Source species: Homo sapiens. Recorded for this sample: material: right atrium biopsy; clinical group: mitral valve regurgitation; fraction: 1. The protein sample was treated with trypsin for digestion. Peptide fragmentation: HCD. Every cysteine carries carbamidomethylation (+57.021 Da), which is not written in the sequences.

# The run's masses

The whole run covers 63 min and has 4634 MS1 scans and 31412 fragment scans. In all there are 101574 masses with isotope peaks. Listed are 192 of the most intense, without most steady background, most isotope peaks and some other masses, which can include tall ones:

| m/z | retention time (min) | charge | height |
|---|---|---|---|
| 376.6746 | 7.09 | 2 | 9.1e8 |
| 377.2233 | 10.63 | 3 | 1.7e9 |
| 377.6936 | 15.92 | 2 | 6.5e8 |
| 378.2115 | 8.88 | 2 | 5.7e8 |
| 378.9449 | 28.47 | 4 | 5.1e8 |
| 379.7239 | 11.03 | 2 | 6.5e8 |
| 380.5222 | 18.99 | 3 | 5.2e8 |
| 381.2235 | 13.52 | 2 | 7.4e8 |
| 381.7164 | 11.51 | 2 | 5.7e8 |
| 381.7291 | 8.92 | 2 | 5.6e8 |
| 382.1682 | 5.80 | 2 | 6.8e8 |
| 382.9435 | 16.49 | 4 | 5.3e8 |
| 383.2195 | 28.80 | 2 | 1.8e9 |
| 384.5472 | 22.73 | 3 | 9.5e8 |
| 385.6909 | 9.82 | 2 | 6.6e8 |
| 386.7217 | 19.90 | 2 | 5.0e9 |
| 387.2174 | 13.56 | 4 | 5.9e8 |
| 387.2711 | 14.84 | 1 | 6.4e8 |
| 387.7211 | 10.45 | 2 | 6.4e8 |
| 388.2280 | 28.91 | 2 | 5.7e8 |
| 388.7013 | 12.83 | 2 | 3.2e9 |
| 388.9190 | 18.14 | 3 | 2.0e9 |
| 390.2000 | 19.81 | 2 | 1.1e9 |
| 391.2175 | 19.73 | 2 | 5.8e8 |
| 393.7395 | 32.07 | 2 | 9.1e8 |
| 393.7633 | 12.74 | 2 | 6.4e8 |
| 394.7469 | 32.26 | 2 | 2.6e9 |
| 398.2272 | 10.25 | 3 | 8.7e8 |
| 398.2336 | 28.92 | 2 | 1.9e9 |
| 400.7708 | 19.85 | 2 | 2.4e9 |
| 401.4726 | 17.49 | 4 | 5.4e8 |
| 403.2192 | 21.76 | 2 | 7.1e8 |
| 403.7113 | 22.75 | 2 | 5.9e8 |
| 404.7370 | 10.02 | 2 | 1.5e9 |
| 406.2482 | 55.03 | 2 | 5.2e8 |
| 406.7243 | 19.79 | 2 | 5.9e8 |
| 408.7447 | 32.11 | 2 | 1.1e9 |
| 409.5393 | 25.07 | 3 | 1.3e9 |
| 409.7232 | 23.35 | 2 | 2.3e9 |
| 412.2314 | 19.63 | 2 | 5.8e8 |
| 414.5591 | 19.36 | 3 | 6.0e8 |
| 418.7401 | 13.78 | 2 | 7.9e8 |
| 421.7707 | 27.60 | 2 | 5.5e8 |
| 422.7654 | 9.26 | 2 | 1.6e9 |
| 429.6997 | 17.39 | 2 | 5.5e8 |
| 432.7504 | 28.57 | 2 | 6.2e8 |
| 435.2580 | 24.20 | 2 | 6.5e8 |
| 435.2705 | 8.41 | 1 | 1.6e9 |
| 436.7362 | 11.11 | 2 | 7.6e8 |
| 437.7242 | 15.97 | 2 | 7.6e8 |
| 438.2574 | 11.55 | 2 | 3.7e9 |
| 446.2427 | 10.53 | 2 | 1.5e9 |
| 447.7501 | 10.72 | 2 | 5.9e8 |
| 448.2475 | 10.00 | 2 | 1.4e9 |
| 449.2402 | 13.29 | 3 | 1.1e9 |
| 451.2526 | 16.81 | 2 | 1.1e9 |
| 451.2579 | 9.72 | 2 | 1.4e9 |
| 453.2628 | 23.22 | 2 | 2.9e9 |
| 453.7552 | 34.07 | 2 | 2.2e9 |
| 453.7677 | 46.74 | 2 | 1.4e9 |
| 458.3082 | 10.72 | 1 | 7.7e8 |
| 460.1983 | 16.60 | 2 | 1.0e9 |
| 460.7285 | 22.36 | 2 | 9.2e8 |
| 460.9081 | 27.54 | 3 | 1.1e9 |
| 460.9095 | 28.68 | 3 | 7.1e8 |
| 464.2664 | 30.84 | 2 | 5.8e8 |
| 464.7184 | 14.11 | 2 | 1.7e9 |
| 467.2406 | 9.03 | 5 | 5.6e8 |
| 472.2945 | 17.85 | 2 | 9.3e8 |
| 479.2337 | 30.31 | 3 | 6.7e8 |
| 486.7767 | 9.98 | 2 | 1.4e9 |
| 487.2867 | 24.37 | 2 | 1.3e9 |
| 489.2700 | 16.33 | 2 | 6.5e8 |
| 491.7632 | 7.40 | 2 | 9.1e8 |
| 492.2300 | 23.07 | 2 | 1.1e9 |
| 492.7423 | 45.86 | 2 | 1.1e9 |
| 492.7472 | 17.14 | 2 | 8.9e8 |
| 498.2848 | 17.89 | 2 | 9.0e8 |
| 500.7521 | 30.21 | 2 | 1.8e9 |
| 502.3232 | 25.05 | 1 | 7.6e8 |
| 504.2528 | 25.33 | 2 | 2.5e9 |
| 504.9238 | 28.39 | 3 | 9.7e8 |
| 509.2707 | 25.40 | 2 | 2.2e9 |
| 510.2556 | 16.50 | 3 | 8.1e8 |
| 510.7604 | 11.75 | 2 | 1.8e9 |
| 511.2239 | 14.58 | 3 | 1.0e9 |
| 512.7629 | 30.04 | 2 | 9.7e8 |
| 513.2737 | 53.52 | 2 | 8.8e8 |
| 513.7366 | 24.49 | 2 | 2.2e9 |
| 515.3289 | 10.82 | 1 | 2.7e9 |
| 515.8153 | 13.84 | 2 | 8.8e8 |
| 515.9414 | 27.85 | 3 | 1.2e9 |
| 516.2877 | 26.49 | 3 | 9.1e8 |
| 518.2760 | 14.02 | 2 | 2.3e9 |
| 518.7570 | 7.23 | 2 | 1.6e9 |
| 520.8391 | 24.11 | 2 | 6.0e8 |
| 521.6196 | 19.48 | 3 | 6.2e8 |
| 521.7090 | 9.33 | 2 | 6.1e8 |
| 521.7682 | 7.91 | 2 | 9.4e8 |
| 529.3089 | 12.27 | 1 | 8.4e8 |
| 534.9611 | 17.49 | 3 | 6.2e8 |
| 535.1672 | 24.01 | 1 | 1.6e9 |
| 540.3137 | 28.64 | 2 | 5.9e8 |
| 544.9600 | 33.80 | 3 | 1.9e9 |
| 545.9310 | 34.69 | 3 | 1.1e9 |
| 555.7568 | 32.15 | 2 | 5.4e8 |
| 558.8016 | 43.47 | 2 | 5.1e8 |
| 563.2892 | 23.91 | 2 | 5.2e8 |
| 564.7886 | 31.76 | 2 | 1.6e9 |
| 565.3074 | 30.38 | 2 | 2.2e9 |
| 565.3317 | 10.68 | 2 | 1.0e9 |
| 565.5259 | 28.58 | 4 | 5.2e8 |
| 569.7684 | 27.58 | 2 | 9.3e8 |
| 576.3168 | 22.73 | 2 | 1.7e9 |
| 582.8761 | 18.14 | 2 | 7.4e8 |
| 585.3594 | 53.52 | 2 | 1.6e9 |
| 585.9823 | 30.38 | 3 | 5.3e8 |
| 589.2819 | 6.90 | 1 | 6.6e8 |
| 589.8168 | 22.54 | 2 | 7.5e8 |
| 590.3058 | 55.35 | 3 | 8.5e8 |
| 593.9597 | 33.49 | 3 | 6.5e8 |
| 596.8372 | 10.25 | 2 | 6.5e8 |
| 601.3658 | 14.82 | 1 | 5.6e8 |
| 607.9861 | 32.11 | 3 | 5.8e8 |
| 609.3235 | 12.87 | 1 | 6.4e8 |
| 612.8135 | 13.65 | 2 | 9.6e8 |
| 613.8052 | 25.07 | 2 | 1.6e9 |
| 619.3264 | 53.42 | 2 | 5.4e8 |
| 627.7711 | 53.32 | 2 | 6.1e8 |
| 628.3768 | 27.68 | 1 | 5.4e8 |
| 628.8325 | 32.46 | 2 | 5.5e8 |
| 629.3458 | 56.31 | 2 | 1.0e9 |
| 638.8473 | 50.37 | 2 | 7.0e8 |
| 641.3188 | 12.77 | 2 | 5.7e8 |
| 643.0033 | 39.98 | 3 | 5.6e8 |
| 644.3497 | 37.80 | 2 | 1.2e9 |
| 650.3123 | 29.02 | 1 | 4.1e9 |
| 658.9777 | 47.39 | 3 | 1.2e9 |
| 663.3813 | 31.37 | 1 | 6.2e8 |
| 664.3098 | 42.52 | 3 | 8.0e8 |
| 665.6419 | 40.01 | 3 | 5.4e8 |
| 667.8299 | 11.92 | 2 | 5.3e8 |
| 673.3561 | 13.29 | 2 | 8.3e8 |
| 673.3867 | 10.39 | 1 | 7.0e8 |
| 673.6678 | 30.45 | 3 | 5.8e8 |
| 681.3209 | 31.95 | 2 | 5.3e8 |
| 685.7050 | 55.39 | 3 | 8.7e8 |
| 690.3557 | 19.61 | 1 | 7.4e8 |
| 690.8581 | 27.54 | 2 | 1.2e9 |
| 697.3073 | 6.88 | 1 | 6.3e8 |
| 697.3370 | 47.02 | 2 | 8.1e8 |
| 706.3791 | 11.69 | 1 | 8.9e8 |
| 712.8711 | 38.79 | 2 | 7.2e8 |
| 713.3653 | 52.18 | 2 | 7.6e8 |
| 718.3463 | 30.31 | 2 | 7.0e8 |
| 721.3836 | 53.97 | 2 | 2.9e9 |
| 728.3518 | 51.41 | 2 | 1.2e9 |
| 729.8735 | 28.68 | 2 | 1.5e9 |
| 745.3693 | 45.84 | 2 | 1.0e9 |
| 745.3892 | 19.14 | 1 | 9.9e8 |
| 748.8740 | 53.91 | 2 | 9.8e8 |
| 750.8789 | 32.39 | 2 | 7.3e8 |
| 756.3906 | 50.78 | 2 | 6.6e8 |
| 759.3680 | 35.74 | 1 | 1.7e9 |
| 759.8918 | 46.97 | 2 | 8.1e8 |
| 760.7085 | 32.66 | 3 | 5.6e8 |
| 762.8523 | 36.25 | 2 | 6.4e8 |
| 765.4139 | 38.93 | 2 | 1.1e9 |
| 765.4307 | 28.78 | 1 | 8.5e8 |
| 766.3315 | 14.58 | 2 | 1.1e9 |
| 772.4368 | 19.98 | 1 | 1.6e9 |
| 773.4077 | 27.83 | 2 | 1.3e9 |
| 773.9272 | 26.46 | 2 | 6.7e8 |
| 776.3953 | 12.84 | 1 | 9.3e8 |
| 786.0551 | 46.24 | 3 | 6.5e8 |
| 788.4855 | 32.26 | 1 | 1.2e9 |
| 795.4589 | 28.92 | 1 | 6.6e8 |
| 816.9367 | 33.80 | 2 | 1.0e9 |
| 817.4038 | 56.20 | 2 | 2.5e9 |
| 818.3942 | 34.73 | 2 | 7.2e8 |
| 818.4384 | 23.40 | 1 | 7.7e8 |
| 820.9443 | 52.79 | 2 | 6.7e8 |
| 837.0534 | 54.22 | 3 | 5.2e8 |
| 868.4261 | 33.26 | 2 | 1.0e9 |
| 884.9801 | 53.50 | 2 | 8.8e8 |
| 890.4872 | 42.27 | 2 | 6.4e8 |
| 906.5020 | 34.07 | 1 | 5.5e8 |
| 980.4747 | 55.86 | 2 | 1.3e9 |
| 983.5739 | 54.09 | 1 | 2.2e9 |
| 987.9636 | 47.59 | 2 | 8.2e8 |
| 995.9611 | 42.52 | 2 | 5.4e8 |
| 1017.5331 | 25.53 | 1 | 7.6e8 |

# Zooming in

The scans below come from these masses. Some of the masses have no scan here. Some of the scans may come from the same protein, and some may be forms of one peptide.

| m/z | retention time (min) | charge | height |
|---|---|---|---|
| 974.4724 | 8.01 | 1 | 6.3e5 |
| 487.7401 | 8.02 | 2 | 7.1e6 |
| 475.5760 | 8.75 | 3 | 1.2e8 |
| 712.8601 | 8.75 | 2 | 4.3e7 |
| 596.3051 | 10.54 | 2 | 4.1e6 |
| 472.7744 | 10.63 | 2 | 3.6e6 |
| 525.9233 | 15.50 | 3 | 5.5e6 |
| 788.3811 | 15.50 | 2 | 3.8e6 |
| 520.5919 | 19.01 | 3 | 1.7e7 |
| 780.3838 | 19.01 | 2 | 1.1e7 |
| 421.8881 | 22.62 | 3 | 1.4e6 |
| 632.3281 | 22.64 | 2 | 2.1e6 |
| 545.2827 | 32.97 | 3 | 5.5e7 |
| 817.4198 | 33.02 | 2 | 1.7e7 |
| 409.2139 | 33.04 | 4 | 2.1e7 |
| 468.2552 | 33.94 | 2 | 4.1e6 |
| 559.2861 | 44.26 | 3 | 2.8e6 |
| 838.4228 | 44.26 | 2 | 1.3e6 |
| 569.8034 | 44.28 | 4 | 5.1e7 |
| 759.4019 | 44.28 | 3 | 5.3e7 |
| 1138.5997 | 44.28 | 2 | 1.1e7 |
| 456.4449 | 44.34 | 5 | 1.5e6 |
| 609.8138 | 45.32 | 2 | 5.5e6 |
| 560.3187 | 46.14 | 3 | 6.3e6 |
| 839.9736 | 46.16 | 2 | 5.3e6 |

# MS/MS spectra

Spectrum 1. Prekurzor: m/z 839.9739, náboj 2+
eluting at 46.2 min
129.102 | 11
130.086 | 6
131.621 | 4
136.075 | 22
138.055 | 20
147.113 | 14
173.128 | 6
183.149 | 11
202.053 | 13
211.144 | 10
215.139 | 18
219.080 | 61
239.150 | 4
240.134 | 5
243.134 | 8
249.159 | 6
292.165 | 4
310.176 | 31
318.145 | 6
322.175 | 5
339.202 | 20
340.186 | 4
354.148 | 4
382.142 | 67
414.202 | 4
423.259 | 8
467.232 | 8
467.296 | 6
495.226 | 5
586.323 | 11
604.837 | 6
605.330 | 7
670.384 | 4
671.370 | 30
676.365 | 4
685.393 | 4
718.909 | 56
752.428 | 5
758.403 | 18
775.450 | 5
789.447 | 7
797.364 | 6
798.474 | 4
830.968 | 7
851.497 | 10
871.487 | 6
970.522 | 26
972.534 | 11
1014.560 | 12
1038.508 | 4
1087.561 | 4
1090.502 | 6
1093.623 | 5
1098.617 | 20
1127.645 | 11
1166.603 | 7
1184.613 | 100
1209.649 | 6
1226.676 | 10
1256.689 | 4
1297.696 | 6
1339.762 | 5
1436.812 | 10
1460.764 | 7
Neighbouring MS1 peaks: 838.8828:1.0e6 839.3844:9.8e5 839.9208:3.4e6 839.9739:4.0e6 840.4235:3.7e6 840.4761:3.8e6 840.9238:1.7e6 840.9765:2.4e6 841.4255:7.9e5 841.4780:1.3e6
Interpretation: ELPLQKGDIVYIYK
Conf.: firm, 99%
Protein: Sorbin and SH3 domain-containing protein 1 (SORBS1, Q9BX66)
Assignments:
mz,ion
129.102,y1-H2O
130.086,y1-NH3
136.075,imm Y
147.113,y1
215.139,a2
243.134,b2
292.165,y2-H2O
310.176,y2
322.175,b3-H2O
339.202,int. PLQ
340.186,b3
423.259,y3
467.296,int. PLQK
586.323,y4
604.837,y10-H2O++
605.330,y10-NH3++
670.384,y11++
685.393,y5
718.909,y12++
758.403,b13-NH3++
775.450,y13++
798.474,y6
830.968,p-H2O++
970.522,y8
1093.623,b10
1098.617,y9
1209.649,y10-NH3
1226.676,y10
1256.689,b11
1339.762,y11
1436.812,y12
Further peaks fit a co-eluting peptide: AM[Oxidation]YLPDTLSPADQLK (2+), giving b2 219.080, b3 382.142, b4 495.226, y6 671.370, y8 871.487, y9 972.534, y10 1087.561, y11 1184.613, y12 1297.696, y13 1460.764

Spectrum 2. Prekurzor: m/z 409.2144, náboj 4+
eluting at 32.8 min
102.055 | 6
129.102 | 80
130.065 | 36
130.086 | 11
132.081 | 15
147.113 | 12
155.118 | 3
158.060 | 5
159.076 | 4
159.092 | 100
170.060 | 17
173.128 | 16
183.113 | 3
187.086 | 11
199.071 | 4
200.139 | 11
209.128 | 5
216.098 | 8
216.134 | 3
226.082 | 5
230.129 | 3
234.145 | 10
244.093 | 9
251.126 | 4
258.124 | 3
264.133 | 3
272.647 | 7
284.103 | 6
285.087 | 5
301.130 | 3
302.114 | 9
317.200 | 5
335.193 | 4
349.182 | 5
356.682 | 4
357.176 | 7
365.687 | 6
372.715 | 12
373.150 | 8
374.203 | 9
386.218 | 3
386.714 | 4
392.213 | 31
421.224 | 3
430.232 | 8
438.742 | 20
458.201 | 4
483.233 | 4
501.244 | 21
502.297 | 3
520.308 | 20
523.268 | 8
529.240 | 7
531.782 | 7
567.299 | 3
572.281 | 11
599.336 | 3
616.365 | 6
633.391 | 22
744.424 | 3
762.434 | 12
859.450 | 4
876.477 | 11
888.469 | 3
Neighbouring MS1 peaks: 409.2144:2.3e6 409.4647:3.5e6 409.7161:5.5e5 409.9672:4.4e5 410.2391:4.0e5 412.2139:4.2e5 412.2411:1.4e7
Interpretation: AKWDAWNELKGTSK
Conf.: firm, 99%
Protein: Acyl-CoA-binding protein (DBI, P07108)
Assignments:
mz,ion
102.055,imm E
129.102,y1-H2O
130.086,y1-NH3
147.113,y1
159.076,int. GT
183.113,b2-NH3
200.139,b2
216.098,int. NE-CO
216.134,y2-H2O
226.082,int. NE-H2O
230.129,int. AW-CO
234.145,y2
244.093,int. NE
251.126,b4++
258.124,int. AW
301.130,int. WN
302.114,int. WD
317.200,y6++
335.193,y3
357.176,int. NEL
372.715,y7-H2O++
373.150,int. WDA
374.203,y4-H2O
386.218,b3
392.213,y4
430.232,y8-NH3++
438.742,y8++
483.233,b4-H2O
501.244,b4
502.297,y5-H2O
520.308,y5
523.268,y9-NH3++
531.782,y9++
567.299,y10++
572.281,b5
616.365,y6-NH3
633.391,y6
744.424,y7-H2O
762.434,y7
859.450,y8-NH3
876.477,y8

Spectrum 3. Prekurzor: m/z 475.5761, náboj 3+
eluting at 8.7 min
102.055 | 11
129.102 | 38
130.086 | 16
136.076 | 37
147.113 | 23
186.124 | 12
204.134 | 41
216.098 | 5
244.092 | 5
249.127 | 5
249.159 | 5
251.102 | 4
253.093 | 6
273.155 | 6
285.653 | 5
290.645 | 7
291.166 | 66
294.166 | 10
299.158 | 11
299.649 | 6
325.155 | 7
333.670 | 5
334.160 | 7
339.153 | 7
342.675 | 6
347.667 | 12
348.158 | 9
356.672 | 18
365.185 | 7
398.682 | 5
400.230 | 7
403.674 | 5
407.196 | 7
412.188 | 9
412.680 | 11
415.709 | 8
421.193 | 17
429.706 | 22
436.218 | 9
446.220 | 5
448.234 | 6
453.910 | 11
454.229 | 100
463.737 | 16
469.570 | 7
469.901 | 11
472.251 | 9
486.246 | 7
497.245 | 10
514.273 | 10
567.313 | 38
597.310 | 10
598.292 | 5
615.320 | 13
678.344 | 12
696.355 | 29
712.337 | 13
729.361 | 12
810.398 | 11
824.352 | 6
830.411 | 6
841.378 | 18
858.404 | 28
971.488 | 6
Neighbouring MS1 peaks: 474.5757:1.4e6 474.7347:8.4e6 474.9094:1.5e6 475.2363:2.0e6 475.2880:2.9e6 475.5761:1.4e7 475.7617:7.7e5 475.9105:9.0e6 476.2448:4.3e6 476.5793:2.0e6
Interpretation: KRDNTNEIYSGK
Conf.: firm, 99%
Protein: Integrin beta-1 (ITGB1, P05556)
Assignments:
mz,ion
102.055,imm E
129.102,y1-H2O
130.086,y1-NH3
136.076,imm Y
147.113,y1
186.124,y2-H2O
204.134,y2
216.098,int. NT
244.092,int. NE
249.127,b4-NH3++
251.102,int. YS
273.155,y3-H2O
291.166,y3
299.158,b5-H2O++
299.649,b5-NH3++
356.672,b6-NH3++
365.185,b6++
400.230,b3
421.193,b7-NH3++
429.706,b7++
436.218,y4-H2O
454.229,y4
469.570,p-H2O+++
469.901,p-NH3+++
486.246,b8++
497.245,b4-NH3
514.273,b4
567.313,y5
597.310,b5-H2O
598.292,b5-NH3
615.320,b5
678.344,y6-H2O
696.355,y6
712.337,b6-NH3
729.361,b6
810.398,y7
830.411,a7
841.378,b7-NH3
858.404,b7
971.488,b8

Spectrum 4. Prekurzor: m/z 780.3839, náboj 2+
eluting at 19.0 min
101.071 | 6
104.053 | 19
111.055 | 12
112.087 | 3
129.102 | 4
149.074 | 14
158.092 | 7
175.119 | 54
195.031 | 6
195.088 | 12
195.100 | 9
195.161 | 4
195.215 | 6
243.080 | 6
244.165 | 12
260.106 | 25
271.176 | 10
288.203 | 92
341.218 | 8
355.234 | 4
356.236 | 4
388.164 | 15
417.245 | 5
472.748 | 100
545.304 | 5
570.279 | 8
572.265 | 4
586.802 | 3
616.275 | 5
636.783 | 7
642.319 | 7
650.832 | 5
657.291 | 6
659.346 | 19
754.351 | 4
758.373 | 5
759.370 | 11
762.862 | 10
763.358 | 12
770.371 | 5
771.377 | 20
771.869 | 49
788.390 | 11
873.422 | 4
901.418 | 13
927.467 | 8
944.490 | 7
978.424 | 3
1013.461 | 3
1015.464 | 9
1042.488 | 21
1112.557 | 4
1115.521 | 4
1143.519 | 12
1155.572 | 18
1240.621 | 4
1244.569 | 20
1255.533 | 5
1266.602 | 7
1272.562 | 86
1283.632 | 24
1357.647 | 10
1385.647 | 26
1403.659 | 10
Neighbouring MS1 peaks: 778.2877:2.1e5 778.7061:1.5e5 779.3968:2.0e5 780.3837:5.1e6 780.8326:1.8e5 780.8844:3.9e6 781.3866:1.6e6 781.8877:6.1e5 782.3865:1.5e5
Interpretation: MQQLDRENQELR
Conf.: firm, 99%
Protein: FYVE and coiled-coil domain-containing protein 1 (FYCO1, Q9BQS8)
Assignments:
mz,ion
101.071,imm Q
104.053,imm M
112.087,imm R-NH3
158.092,y1-NH3
175.119,y1
243.080,b2-NH3
260.106,b2
271.176,y2-NH3
288.203,y2
388.164,b3
417.245,y3
472.748,y7++
545.304,y4
572.265,b9++
586.802,y9++
616.275,b5
636.783,b10++
642.319,y5-NH3
650.832,y10++
659.346,y5
770.371,y6-H2O
771.377,p-H2O++
771.869,p-NH3++
788.390,y6
873.422,a7
901.418,b7
927.467,y7-NH3
944.490,y7
1015.464,b8
1042.488,y8-NH3
1115.521,a9
1143.519,b9
1155.572,y9-NH3
1244.569,a10
1255.533,b10-NH3
1272.562,b10
1283.632,y10-NH3
1357.647,a11
1385.647,b11

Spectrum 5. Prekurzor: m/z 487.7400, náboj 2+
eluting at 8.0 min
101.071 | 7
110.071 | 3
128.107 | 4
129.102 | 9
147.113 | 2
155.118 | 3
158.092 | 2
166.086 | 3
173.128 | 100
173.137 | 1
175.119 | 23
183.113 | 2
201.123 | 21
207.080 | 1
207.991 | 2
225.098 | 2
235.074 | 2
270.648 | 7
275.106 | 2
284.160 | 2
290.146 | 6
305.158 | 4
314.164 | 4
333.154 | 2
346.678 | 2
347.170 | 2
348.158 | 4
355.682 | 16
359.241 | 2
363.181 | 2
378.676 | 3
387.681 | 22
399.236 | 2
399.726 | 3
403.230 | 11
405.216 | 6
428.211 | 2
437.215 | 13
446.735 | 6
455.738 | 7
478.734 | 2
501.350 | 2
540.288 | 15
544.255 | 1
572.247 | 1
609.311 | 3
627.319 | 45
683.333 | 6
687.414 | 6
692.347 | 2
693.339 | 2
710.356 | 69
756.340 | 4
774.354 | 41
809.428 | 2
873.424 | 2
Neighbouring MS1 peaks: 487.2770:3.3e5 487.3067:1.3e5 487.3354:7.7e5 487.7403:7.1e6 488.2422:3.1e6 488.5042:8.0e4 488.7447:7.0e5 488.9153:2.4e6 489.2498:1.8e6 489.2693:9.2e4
Interpretation: TVM[Oxidation]SHLDR
Conf.: firm, 99%
Protein: N-acetyltaurine hydrolase (PTER, Q96BW5)
Assignments:
mz,ion
110.071,imm H
158.092,y1-NH3
173.128,a2
175.119,y1
183.113,b2-H2O
201.123,b2
207.080,int. M[Oxidation]S-CO
225.098,int. SH
235.074,int. M[Oxidation]S
270.648,y4++
284.160,b3-CH4SO
290.146,y2
305.158,y5-H2O++
314.164,y5++
348.158,b3
355.682,y6-CH4SO++
378.676,y6-H2O++
387.681,y6++
403.230,y3
405.216,y7-CH4SO++
428.211,y7-H2O++
437.215,y7++
455.738,p-CH4SO++
478.734,p-H2O++
540.288,y4
544.255,a5
572.247,b5
609.311,y5-H2O
627.319,y5
710.356,y6-CH4SO
756.340,y6-H2O
774.354,y6
809.428,y7-CH4SO
873.424,y7

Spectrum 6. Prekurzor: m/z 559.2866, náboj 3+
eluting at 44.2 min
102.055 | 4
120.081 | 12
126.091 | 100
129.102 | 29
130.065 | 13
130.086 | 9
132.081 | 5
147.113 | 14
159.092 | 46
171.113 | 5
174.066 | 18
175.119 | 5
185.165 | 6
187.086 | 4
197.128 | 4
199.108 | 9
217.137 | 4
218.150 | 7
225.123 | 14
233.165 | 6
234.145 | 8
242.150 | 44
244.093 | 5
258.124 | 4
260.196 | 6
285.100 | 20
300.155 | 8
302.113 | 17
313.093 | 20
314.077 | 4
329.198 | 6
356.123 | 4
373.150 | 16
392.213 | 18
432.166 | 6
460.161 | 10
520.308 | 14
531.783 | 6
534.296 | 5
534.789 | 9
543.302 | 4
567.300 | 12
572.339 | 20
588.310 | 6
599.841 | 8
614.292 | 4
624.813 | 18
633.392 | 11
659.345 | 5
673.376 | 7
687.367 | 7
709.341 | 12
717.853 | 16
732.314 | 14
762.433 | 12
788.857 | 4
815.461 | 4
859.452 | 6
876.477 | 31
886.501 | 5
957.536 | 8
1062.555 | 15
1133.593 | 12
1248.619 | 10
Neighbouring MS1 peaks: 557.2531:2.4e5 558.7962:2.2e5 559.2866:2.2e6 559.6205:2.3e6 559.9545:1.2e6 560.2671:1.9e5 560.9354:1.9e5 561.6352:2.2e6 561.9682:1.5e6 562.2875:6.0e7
Against scan 2, the neutral mass is about 42.01 Da heavier. Recurring here: that scan's y2, y4, y5, y6, y7, y8, y9++ and y10++. Shifted by that mass: scan 2's b2 to 242.150, b5 to 614.292.
Interpretation: AK[Acetyl]WDAWNELKGTSK
Conf.: good, 90%
Protein: Acyl-CoA-binding protein (DBI, P07108)
Assignments:
mz,ion
102.055,imm E
126.091,imm K(ac)-NH3
129.102,y1-H2O
130.086,y1-NH3
147.113,y1
225.123,b2-NH3
234.145,y2
242.150,b2
244.093,int. NE
258.124,int. AW
302.113,int. WD
373.150,int. WDA
392.213,y4
520.308,y5
531.783,y9++
567.300,y10++
614.292,b5
624.813,y11++
633.392,y6
709.341,y12-NH3++
717.853,y12++
762.433,y7
859.452,y8-NH3
876.477,y8
1062.555,y9
1133.593,y10
1248.619,y11

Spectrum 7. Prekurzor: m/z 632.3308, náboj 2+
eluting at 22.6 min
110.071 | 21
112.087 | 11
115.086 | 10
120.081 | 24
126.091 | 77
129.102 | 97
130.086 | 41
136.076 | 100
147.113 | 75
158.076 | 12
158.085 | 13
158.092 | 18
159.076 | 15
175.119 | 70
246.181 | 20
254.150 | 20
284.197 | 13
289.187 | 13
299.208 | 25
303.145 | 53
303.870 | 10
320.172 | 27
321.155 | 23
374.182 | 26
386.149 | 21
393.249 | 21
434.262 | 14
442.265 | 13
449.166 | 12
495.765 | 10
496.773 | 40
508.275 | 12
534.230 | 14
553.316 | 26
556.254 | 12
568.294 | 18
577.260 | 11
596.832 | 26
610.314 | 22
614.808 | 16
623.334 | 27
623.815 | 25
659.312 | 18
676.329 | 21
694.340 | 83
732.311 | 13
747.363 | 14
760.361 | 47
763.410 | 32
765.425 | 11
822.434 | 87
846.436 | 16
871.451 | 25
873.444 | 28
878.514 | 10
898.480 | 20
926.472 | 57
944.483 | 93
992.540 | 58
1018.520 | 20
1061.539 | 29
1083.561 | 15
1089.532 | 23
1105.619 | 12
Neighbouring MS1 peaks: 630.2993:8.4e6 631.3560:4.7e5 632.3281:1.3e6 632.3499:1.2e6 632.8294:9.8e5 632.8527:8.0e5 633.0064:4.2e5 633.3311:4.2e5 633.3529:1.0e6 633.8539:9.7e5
Interpretation: YRAITSAYYR
Conf.: firm, 99%
Protein: Ras-related protein Rab-11B (RAB11B, Q15907) (or a close relative)
Assignments:
mz,ion
112.087,imm R-NH3
136.076,imm Y
158.092,y1-NH3
175.119,y1
303.145,b2-NH3
320.172,b2
321.155,y2-NH3
374.182,b3-NH3
623.815,p-NH3++
659.312,y5
760.361,y6
763.410,b7
873.444,y7
898.480,a8
926.472,b8
944.483,y8
1061.539,a9
1083.561,y9-NH3
1089.532,b9

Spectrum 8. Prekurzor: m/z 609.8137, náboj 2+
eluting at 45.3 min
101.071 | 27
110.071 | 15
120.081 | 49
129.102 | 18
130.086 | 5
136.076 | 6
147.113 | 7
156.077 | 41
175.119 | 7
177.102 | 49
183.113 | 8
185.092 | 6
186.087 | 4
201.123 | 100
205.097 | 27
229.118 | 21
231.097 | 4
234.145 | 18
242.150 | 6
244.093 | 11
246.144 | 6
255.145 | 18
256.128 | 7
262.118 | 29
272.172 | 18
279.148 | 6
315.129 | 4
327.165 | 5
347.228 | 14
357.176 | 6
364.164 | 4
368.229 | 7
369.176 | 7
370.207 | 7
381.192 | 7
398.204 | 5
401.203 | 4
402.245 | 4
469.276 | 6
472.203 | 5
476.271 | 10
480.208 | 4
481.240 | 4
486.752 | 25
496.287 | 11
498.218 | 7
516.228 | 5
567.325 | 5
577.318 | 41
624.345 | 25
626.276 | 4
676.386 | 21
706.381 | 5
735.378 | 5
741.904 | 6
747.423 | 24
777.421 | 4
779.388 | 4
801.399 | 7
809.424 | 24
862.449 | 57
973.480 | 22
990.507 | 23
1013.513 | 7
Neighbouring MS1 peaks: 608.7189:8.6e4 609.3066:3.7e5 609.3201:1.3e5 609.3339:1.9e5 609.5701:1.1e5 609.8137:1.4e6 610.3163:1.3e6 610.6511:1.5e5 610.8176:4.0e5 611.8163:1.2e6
Interpretation: DLQDAVTELSK
Conf.: firm, 99%
Protein: FYVE and coiled-coil domain-containing protein 1 (FYCO1, Q9BQS8)
Assignments:
mz,ion
101.071,imm Q
129.102,y1-H2O
130.086,y1-NH3
147.113,y1
201.123,a2
229.118,b2
231.097,int. TE
234.145,y2
242.150,int. LQ
244.093,int. QD
315.129,int. QDA
347.228,y3
357.176,b3
401.203,int. AVTE
472.203,b4
476.271,y4
486.752,y9-H2O++
577.318,y5
676.386,y6
747.423,y7
862.449,y8
973.480,y9-NH3
990.507,y9

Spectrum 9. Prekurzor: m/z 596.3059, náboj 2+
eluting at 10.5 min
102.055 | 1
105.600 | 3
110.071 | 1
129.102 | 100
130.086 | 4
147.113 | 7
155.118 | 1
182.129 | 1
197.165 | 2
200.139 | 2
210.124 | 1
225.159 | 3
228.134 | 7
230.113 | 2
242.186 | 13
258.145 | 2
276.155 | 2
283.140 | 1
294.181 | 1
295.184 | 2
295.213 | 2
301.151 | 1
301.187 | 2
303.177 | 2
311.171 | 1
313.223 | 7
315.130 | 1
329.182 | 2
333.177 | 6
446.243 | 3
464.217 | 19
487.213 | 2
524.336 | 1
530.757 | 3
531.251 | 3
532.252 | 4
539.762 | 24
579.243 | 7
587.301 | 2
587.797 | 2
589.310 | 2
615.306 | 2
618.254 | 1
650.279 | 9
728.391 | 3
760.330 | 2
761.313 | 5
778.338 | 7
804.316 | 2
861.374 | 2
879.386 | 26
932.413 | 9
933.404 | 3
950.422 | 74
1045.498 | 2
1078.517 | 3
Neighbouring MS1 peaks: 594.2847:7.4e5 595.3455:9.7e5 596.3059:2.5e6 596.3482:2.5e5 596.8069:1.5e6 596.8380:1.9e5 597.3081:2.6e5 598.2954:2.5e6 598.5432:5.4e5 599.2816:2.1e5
Interpretation: LKATQADMGEK
Conf.: firm, 99%
Protein: FYVE and coiled-coil domain-containing protein 1 (FYCO1, Q9BQS8)
Assignments:
mz,ion
102.055,imm E
129.102,y1-H2O
130.086,y1-NH3
147.113,y1
200.139,int. KA
225.159,b2-NH3
230.113,int. TQ
242.186,b2
258.145,y2-H2O
276.155,y2
283.140,int. ATQ-H2O
295.213,b3-H2O
301.151,int. ATQ
301.187,int. KAT
313.223,b3
315.130,int. QAD
333.177,y3
464.217,y4
530.757,y10-H2O++
531.251,y10-NH3++
539.762,y10++
579.243,y5
587.301,p-H2O++
587.797,p-NH3++
650.279,y6
728.391,b7
760.330,y7-H2O
761.313,y7-NH3
778.338,y7
861.374,y8-H2O
879.386,y8
932.413,y9-H2O
933.404,y9-NH3
950.422,y9
1045.498,b10
1078.517,y10

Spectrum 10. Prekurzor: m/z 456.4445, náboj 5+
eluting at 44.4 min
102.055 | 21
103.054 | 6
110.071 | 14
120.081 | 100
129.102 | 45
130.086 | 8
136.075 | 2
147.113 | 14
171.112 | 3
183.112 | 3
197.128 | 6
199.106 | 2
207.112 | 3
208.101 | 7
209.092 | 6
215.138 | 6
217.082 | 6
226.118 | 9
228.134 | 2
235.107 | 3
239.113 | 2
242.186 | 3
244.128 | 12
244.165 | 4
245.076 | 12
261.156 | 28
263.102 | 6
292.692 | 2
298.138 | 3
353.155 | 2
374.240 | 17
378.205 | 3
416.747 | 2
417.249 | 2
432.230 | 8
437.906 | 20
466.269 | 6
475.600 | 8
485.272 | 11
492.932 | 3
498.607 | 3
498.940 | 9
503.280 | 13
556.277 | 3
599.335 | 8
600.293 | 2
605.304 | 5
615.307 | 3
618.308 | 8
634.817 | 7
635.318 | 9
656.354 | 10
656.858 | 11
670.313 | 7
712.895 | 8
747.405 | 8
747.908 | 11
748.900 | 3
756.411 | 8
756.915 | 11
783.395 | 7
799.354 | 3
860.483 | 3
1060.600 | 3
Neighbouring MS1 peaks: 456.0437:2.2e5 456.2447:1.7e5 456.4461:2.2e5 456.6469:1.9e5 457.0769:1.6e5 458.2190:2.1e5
Interpretation: KIKVDEFVTHNLSFDEINK as its M+2 isotope
Conf.: firm, 99%
Protein: Alcohol dehydrogenase class-3 (ADH5, P11766)
Assignments:
mz,ion
102.055,imm E
110.071,imm H
120.081,imm F
129.102,y1-H2O
130.086,y1-NH3
147.113,y1
207.112,int. SF-CO
217.082,int. DE-CO
228.134,int. NL
235.107,int. SF
239.113,int. TH
242.186,b2
244.128,y2-NH3
245.076,int. DE
261.156,y2
263.102,int. FD
292.692,b5++
353.155,int. THN
374.240,y3
437.906,b11+++
475.600,b12+++
485.272,y4-H2O
503.280,y4
599.335,b10++
600.293,y5-H2O
618.308,y5
656.354,b11++
656.858,b11++ 13C
712.895,b12++
747.405,b13-H2O++
747.908,b13-NH3++
756.411,b13++
756.915,b13++ 13C
860.483,b7
1060.600,b9

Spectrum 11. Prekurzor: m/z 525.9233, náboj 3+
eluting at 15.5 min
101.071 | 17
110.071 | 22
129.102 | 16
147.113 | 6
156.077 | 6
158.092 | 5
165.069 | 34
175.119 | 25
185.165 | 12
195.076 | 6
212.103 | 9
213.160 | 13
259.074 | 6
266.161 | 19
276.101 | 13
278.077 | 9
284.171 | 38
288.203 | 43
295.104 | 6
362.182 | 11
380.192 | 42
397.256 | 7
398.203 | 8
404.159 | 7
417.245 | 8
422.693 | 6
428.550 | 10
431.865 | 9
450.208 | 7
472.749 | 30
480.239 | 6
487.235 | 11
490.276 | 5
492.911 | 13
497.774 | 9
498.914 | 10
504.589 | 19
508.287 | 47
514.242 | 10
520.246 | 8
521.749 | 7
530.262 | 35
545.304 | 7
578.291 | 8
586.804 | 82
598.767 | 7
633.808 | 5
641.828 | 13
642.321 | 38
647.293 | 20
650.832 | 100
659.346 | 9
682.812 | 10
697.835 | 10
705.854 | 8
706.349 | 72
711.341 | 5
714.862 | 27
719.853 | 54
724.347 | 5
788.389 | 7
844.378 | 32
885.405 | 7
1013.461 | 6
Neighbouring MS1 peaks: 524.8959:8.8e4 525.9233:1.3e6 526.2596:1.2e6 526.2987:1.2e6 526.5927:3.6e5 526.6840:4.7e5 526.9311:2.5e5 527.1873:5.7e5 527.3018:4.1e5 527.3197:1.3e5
Relative to scan 4, the neutral mass is about 15.99 Da heavier. Shared peaks include that scan's y2, y3, y4, y5, y6, y7++, y9++ and y10++. Shifted by that mass: scan 4's b2 to 276.101, b3 to 404.159.
Interpretation: M[Oxidation]QQLDRENQELR
Conf.: firm, 99%
Protein: FYVE and coiled-coil domain-containing protein 1 (FYCO1, Q9BQS8)
Assignments:
mz,ion
101.071,imm Q
158.092,y1-NH3
175.119,y1
212.103,b2-CH4SO
259.074,b2-NH3
276.101,b2
288.203,y2
404.159,b3
417.245,y3
450.208,b7-H2O++
472.749,y7++
504.589,p-CH4SO+++
520.246,p-NH3+++
521.749,y8-NH3++
530.262,y8++
545.304,y4
578.291,y9-NH3++
586.804,y9++
641.828,y10-H2O++
642.321,y5-NH3
650.832,y10++
659.346,y5
705.854,y11-H2O++
706.349,y11-NH3++
714.862,y11++
788.389,y6

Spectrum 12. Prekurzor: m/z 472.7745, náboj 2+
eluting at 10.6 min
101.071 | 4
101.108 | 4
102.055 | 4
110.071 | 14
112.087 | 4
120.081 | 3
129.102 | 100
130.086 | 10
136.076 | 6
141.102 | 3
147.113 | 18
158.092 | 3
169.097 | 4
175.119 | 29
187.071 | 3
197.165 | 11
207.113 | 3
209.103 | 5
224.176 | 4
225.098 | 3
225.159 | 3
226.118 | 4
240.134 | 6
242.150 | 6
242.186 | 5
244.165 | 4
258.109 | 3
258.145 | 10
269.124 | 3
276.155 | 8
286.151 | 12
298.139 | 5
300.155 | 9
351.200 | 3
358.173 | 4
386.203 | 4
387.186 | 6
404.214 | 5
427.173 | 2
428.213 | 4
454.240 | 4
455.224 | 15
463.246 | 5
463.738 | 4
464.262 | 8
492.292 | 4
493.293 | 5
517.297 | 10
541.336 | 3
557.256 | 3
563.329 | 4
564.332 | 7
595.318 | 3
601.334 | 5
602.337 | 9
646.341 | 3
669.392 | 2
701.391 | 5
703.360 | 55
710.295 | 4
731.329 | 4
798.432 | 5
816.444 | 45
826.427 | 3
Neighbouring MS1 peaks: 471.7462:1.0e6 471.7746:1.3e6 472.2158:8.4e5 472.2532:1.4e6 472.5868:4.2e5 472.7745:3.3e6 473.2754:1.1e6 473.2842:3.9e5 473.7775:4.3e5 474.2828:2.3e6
Interpretation: KLGELQEK
Conf.: firm, 99%
Protein: Golgin subfamily A member 2 (GOLGA2, Q08379)
Assignments:
mz,ion
101.071,imm Q
101.108,a1
102.055,imm E
129.102,y1-H2O
130.086,y1-NH3
147.113,y1
224.176,b2-H2O
225.159,b2-NH3
242.186,b2
258.145,y2-H2O
276.155,y2
300.155,int. LGE
386.203,y3-H2O
387.186,y3-NH3
404.214,y3
428.213,int. GELQ
464.262,p-NH3++
517.297,y4
541.336,b5
646.341,y5
669.392,b6
703.360,y6
798.432,b7
816.444,y7

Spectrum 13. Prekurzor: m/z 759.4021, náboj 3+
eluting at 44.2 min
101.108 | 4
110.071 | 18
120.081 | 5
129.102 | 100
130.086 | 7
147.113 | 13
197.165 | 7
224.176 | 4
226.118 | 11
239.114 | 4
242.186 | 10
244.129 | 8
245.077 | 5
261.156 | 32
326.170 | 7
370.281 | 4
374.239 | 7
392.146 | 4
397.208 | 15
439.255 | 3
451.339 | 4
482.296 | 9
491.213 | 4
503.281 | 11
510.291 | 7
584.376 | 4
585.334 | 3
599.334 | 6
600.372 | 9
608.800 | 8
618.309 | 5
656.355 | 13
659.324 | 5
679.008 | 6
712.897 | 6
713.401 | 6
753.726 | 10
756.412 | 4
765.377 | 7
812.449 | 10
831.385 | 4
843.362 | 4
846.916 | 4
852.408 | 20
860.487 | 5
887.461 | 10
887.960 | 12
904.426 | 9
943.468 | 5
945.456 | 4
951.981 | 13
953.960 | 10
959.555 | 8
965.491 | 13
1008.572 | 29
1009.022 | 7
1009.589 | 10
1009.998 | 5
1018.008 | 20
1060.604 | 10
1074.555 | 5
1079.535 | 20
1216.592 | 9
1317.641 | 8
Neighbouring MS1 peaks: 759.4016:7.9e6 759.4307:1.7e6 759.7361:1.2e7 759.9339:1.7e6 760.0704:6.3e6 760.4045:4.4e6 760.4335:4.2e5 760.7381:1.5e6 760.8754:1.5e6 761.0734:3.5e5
Interpretation: KIKVDEFVTHNLSFDEINK
Conf.: firm, 99%
Protein: Alcohol dehydrogenase class-3 (ADH5, P11766)
Assignments:
mz,ion
101.108,a1
110.071,imm H
120.081,imm F
129.102,y1-H2O
130.086,y1-NH3
147.113,y1
224.176,b2-H2O
239.114,int. TH
242.186,b2
244.129,y2-NH3
245.077,int. DE
261.156,y2
370.281,b3
374.239,y3
392.146,int. DEF
451.339,b4-H2O
491.213,int. VDEF
503.281,y4
584.376,b5
599.334,b10++
608.800,y10++
618.309,y5
656.355,b11++
659.324,y11++
679.008,y17+++
712.897,b12++
713.401,b12++ 13C
753.726,p-NH3+++
756.412,b13++
765.377,y6
846.916,y14++
852.408,y7
860.487,b7
887.461,b15++
887.960,b15++ 13C
904.426,y15++
943.468,b16-NH3++
945.456,y16-NH3++
951.981,b16++
953.960,y16++
959.555,b8
965.491,y8
1018.008,y17++
1060.604,b9
1074.555,y18++
1079.535,y9
1216.592,y10
1317.641,y11
Further peaks fit a co-eluting peptide: APLDIPVPDPVKEK (2+), giving b4 397.208, b5 510.291, y5 600.372, y7 812.449, y9 1008.572

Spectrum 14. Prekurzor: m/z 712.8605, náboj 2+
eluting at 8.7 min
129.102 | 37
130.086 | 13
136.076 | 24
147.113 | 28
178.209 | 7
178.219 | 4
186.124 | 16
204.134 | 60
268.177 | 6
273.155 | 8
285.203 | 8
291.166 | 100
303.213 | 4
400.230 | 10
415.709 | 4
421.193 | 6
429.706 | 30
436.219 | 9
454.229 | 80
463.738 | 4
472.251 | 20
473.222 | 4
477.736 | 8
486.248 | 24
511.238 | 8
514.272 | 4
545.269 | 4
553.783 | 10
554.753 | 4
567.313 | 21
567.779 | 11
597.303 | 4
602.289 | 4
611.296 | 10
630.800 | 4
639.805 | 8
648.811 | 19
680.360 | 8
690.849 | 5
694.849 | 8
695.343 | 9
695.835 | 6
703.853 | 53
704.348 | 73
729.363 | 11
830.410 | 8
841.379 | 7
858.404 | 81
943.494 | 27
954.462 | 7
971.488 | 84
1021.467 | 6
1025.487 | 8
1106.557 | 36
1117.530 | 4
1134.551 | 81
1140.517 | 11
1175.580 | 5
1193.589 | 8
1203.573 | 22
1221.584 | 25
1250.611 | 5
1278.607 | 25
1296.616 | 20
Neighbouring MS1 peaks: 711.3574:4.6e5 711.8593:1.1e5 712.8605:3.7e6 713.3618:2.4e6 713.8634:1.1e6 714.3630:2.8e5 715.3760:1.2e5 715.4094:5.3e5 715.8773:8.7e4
The same neutral mass as scan 3, at another charge and at about the same time. The peaks in common include that scan's b7++, b8, b8++, y1, y2, y3, y4 and y5.
Interpretation: KRDNTNEIYSGK
Conf.: firm, 99%
Protein: Integrin beta-1 (ITGB1, P05556)
Assignments:
mz,ion
129.102,y1-H2O
130.086,y1-NH3
136.076,imm Y
147.113,y1
186.124,y2-H2O
204.134,y2
268.177,b2-NH3
273.155,y3-H2O
285.203,b2
291.166,y3
400.230,b3
421.193,b7-NH3++
429.706,b7++
436.219,y4-H2O
454.229,y4
477.736,b8-NH3++
486.248,b8++
514.272,b4
567.313,y5
567.779,b9++
597.303,b5-H2O
602.289,b10-H2O++
611.296,b10++
630.800,b11-H2O++
639.805,b11++
648.811,y11++
703.853,p-H2O++
704.348,p-NH3++
729.363,b6
830.410,a7
841.379,b7-NH3
858.404,b7
943.494,a8
954.462,b8-NH3
971.488,b8
1025.487,y9
1106.557,a9
1117.530,b9-NH3
1134.551,b9
1140.517,y10
1193.589,a10
1203.573,b10-H2O
1221.584,b10
1250.611,a11
1278.607,b11
1296.616,y11

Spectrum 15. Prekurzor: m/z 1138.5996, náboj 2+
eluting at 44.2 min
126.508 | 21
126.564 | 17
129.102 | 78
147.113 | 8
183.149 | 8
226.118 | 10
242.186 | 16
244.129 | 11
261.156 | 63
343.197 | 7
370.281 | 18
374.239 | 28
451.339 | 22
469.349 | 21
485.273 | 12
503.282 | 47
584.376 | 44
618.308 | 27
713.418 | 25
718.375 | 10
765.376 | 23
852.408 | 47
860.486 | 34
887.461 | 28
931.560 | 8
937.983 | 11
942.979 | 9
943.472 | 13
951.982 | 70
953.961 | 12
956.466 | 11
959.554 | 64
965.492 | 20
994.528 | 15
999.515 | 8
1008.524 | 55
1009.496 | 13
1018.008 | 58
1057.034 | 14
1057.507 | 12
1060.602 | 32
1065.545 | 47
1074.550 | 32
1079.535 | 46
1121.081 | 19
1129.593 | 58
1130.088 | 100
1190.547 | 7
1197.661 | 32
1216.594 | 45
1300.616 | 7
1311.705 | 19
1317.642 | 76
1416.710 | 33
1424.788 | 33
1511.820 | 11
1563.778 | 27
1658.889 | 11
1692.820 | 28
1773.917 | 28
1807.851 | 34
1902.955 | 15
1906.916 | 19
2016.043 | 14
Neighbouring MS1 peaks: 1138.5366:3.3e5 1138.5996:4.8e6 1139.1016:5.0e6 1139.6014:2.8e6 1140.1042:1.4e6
The same neutral mass as scan 13, in a different charge state and at about the same time. Recurring here: scan 13's y7, y8, y9, y10, y11, y16++, y17++ and y18++.
Interpretation: KIKVDEFVTHNLSFDEINK
Conf.: firm, 99%
Protein: Alcohol dehydrogenase class-3 (ADH5, P11766)
Assignments:
mz,ion
129.102,y1-H2O
147.113,y1
242.186,b2
244.129,y2-NH3
261.156,y2
343.197,int. KVD
370.281,b3
374.239,y3
451.339,b4-H2O
469.349,b4
485.273,y4-H2O
503.282,y4
584.376,b5
618.308,y5
713.418,b6
765.376,y6
852.408,y7
860.486,b7
887.461,b15++
931.560,a8
942.979,b16-H2O++
943.472,b16-NH3++
951.982,b16++
953.961,y16++
959.554,b8
965.492,y8
999.515,b17-H2O++
1008.524,b17++
1009.496,y17-NH3++
1018.008,y17++
1057.034,b18-NH3++
1060.602,b9
1065.545,b18++
1074.550,y18++
1079.535,y9
1129.593,p-H2O++
1130.088,p-NH3++
1197.661,b10
1216.594,y10
1300.616,y11-NH3
1311.705,b11
1317.642,y11
1416.710,y12
1424.788,b12
1511.820,b13
1563.778,y13
1658.889,b14
1692.820,y14
1773.917,b15
1807.851,y15
1902.955,b16
1906.916,y16
2016.043,b17

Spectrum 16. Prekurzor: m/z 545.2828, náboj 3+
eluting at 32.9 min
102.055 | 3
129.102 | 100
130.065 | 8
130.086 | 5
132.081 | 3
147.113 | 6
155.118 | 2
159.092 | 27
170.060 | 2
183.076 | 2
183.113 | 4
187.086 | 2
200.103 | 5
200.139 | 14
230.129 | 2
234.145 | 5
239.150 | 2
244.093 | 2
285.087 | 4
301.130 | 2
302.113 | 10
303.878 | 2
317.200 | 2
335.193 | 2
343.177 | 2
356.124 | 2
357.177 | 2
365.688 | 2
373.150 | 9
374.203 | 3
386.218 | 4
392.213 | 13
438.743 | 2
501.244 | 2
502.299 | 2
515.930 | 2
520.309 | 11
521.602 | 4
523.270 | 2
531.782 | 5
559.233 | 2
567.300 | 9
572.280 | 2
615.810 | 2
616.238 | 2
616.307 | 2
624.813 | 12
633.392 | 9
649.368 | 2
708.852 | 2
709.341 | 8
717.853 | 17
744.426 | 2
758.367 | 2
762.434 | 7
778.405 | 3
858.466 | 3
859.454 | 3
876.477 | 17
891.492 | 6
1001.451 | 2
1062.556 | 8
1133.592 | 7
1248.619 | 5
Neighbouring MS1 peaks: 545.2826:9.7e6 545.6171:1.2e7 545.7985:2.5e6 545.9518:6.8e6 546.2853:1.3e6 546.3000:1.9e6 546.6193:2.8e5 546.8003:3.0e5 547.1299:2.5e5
The same neutral mass as scan 2, at another charge and at about the same time. Shared peaks include that scan's y5, y6, y6++, y7, y8, y8++, y9++ and y10++.
Interpretation: AKWDAWNELKGTSK
Conf.: firm, 99%
Protein: Acyl-CoA-binding protein (DBI, P07108)
Assignments:
mz,ion
102.055,imm E
129.102,y1-H2O
130.086,y1-NH3
147.113,y1
183.113,b2-NH3
200.139,b2
234.145,y2
244.093,int. NE
301.130,int. WN
302.113,int. WD
317.200,y6++
335.193,y3
357.177,int. NEL
373.150,int. WDA
374.203,y4-H2O
386.218,b3
392.213,y4
438.743,y8++
501.244,b4
502.299,y5-H2O
520.309,y5
521.602,y13+++
523.270,y9-NH3++
531.782,y9++
559.233,int. WDAW
567.300,y10++
572.280,b5
615.810,y11-H2O++
616.307,y11-H2O++ 13C
624.813,y11++
633.392,y6
708.852,y12-H2O++
709.341,y12-NH3++
717.853,y12++
744.426,y7-H2O
758.367,b6
762.434,y7
858.466,y8-H2O
859.454,y8-NH3
876.477,y8
1001.451,b8
1062.556,y9
1133.592,y10
1248.619,y11

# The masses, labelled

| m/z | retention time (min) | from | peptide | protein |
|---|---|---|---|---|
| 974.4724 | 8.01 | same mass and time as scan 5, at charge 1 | TVM[Oxidation]SHLDR | PTER |
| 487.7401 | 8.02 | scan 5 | TVM[Oxidation]SHLDR | PTER |
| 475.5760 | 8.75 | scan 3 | KRDNTNEIYSGK | ITGB1 |
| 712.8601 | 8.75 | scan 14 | KRDNTNEIYSGK | ITGB1 |
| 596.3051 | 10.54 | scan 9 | LKATQADMGEK | FYCO1 |
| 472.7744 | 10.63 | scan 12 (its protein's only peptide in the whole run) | KLGELQEK | GOLGA2 (rests on one peptide) |
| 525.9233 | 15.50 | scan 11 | M[Oxidation]QQLDRENQELR | FYCO1 |
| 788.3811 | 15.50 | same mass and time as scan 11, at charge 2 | M[Oxidation]QQLDRENQELR | FYCO1 |
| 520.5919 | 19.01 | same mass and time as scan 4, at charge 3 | MQQLDRENQELR | FYCO1 |
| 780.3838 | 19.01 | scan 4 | MQQLDRENQELR | FYCO1 |
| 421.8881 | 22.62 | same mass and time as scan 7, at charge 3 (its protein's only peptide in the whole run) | YRAITSAYYR | RAB11B (or a close relative) (rests on one peptide) |
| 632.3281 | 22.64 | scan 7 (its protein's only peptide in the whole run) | YRAITSAYYR | RAB11B (or a close relative) (rests on one peptide) |
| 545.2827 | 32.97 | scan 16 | AKWDAWNELKGTSK | DBI |
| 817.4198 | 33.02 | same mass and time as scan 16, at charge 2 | AKWDAWNELKGTSK | DBI |
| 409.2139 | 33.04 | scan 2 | AKWDAWNELKGTSK | DBI |
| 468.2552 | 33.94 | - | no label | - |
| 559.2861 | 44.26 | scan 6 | AK[Acetyl]WDAWNELKGTSK | DBI |
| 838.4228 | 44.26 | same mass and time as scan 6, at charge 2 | AK[Acetyl]WDAWNELKGTSK | DBI |
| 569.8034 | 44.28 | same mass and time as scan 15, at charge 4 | KIKVDEFVTHNLSFDEINK | ADH5 |
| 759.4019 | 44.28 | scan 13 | KIKVDEFVTHNLSFDEINK | ADH5 |
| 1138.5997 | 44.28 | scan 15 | KIKVDEFVTHNLSFDEINK | ADH5 |
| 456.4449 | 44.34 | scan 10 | KIKVDEFVTHNLSFDEINK as its M+2 isotope | ADH5 |
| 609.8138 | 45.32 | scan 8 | DLQDAVTELSK | FYCO1 |
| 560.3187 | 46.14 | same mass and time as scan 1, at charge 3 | ELPLQKGDIVYIYK | SORBS1 |
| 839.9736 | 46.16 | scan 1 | ELPLQKGDIVYIYK | SORBS1 |

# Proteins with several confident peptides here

- Scans 4, 8, 9 and 11: 3 peptides of FYVE and coiled-coil domain-containing protein 1 (FYCO1, Q9BQS8). These scans cover residues 16-26, 253-264 and 1049-1059 of its 1478 residues.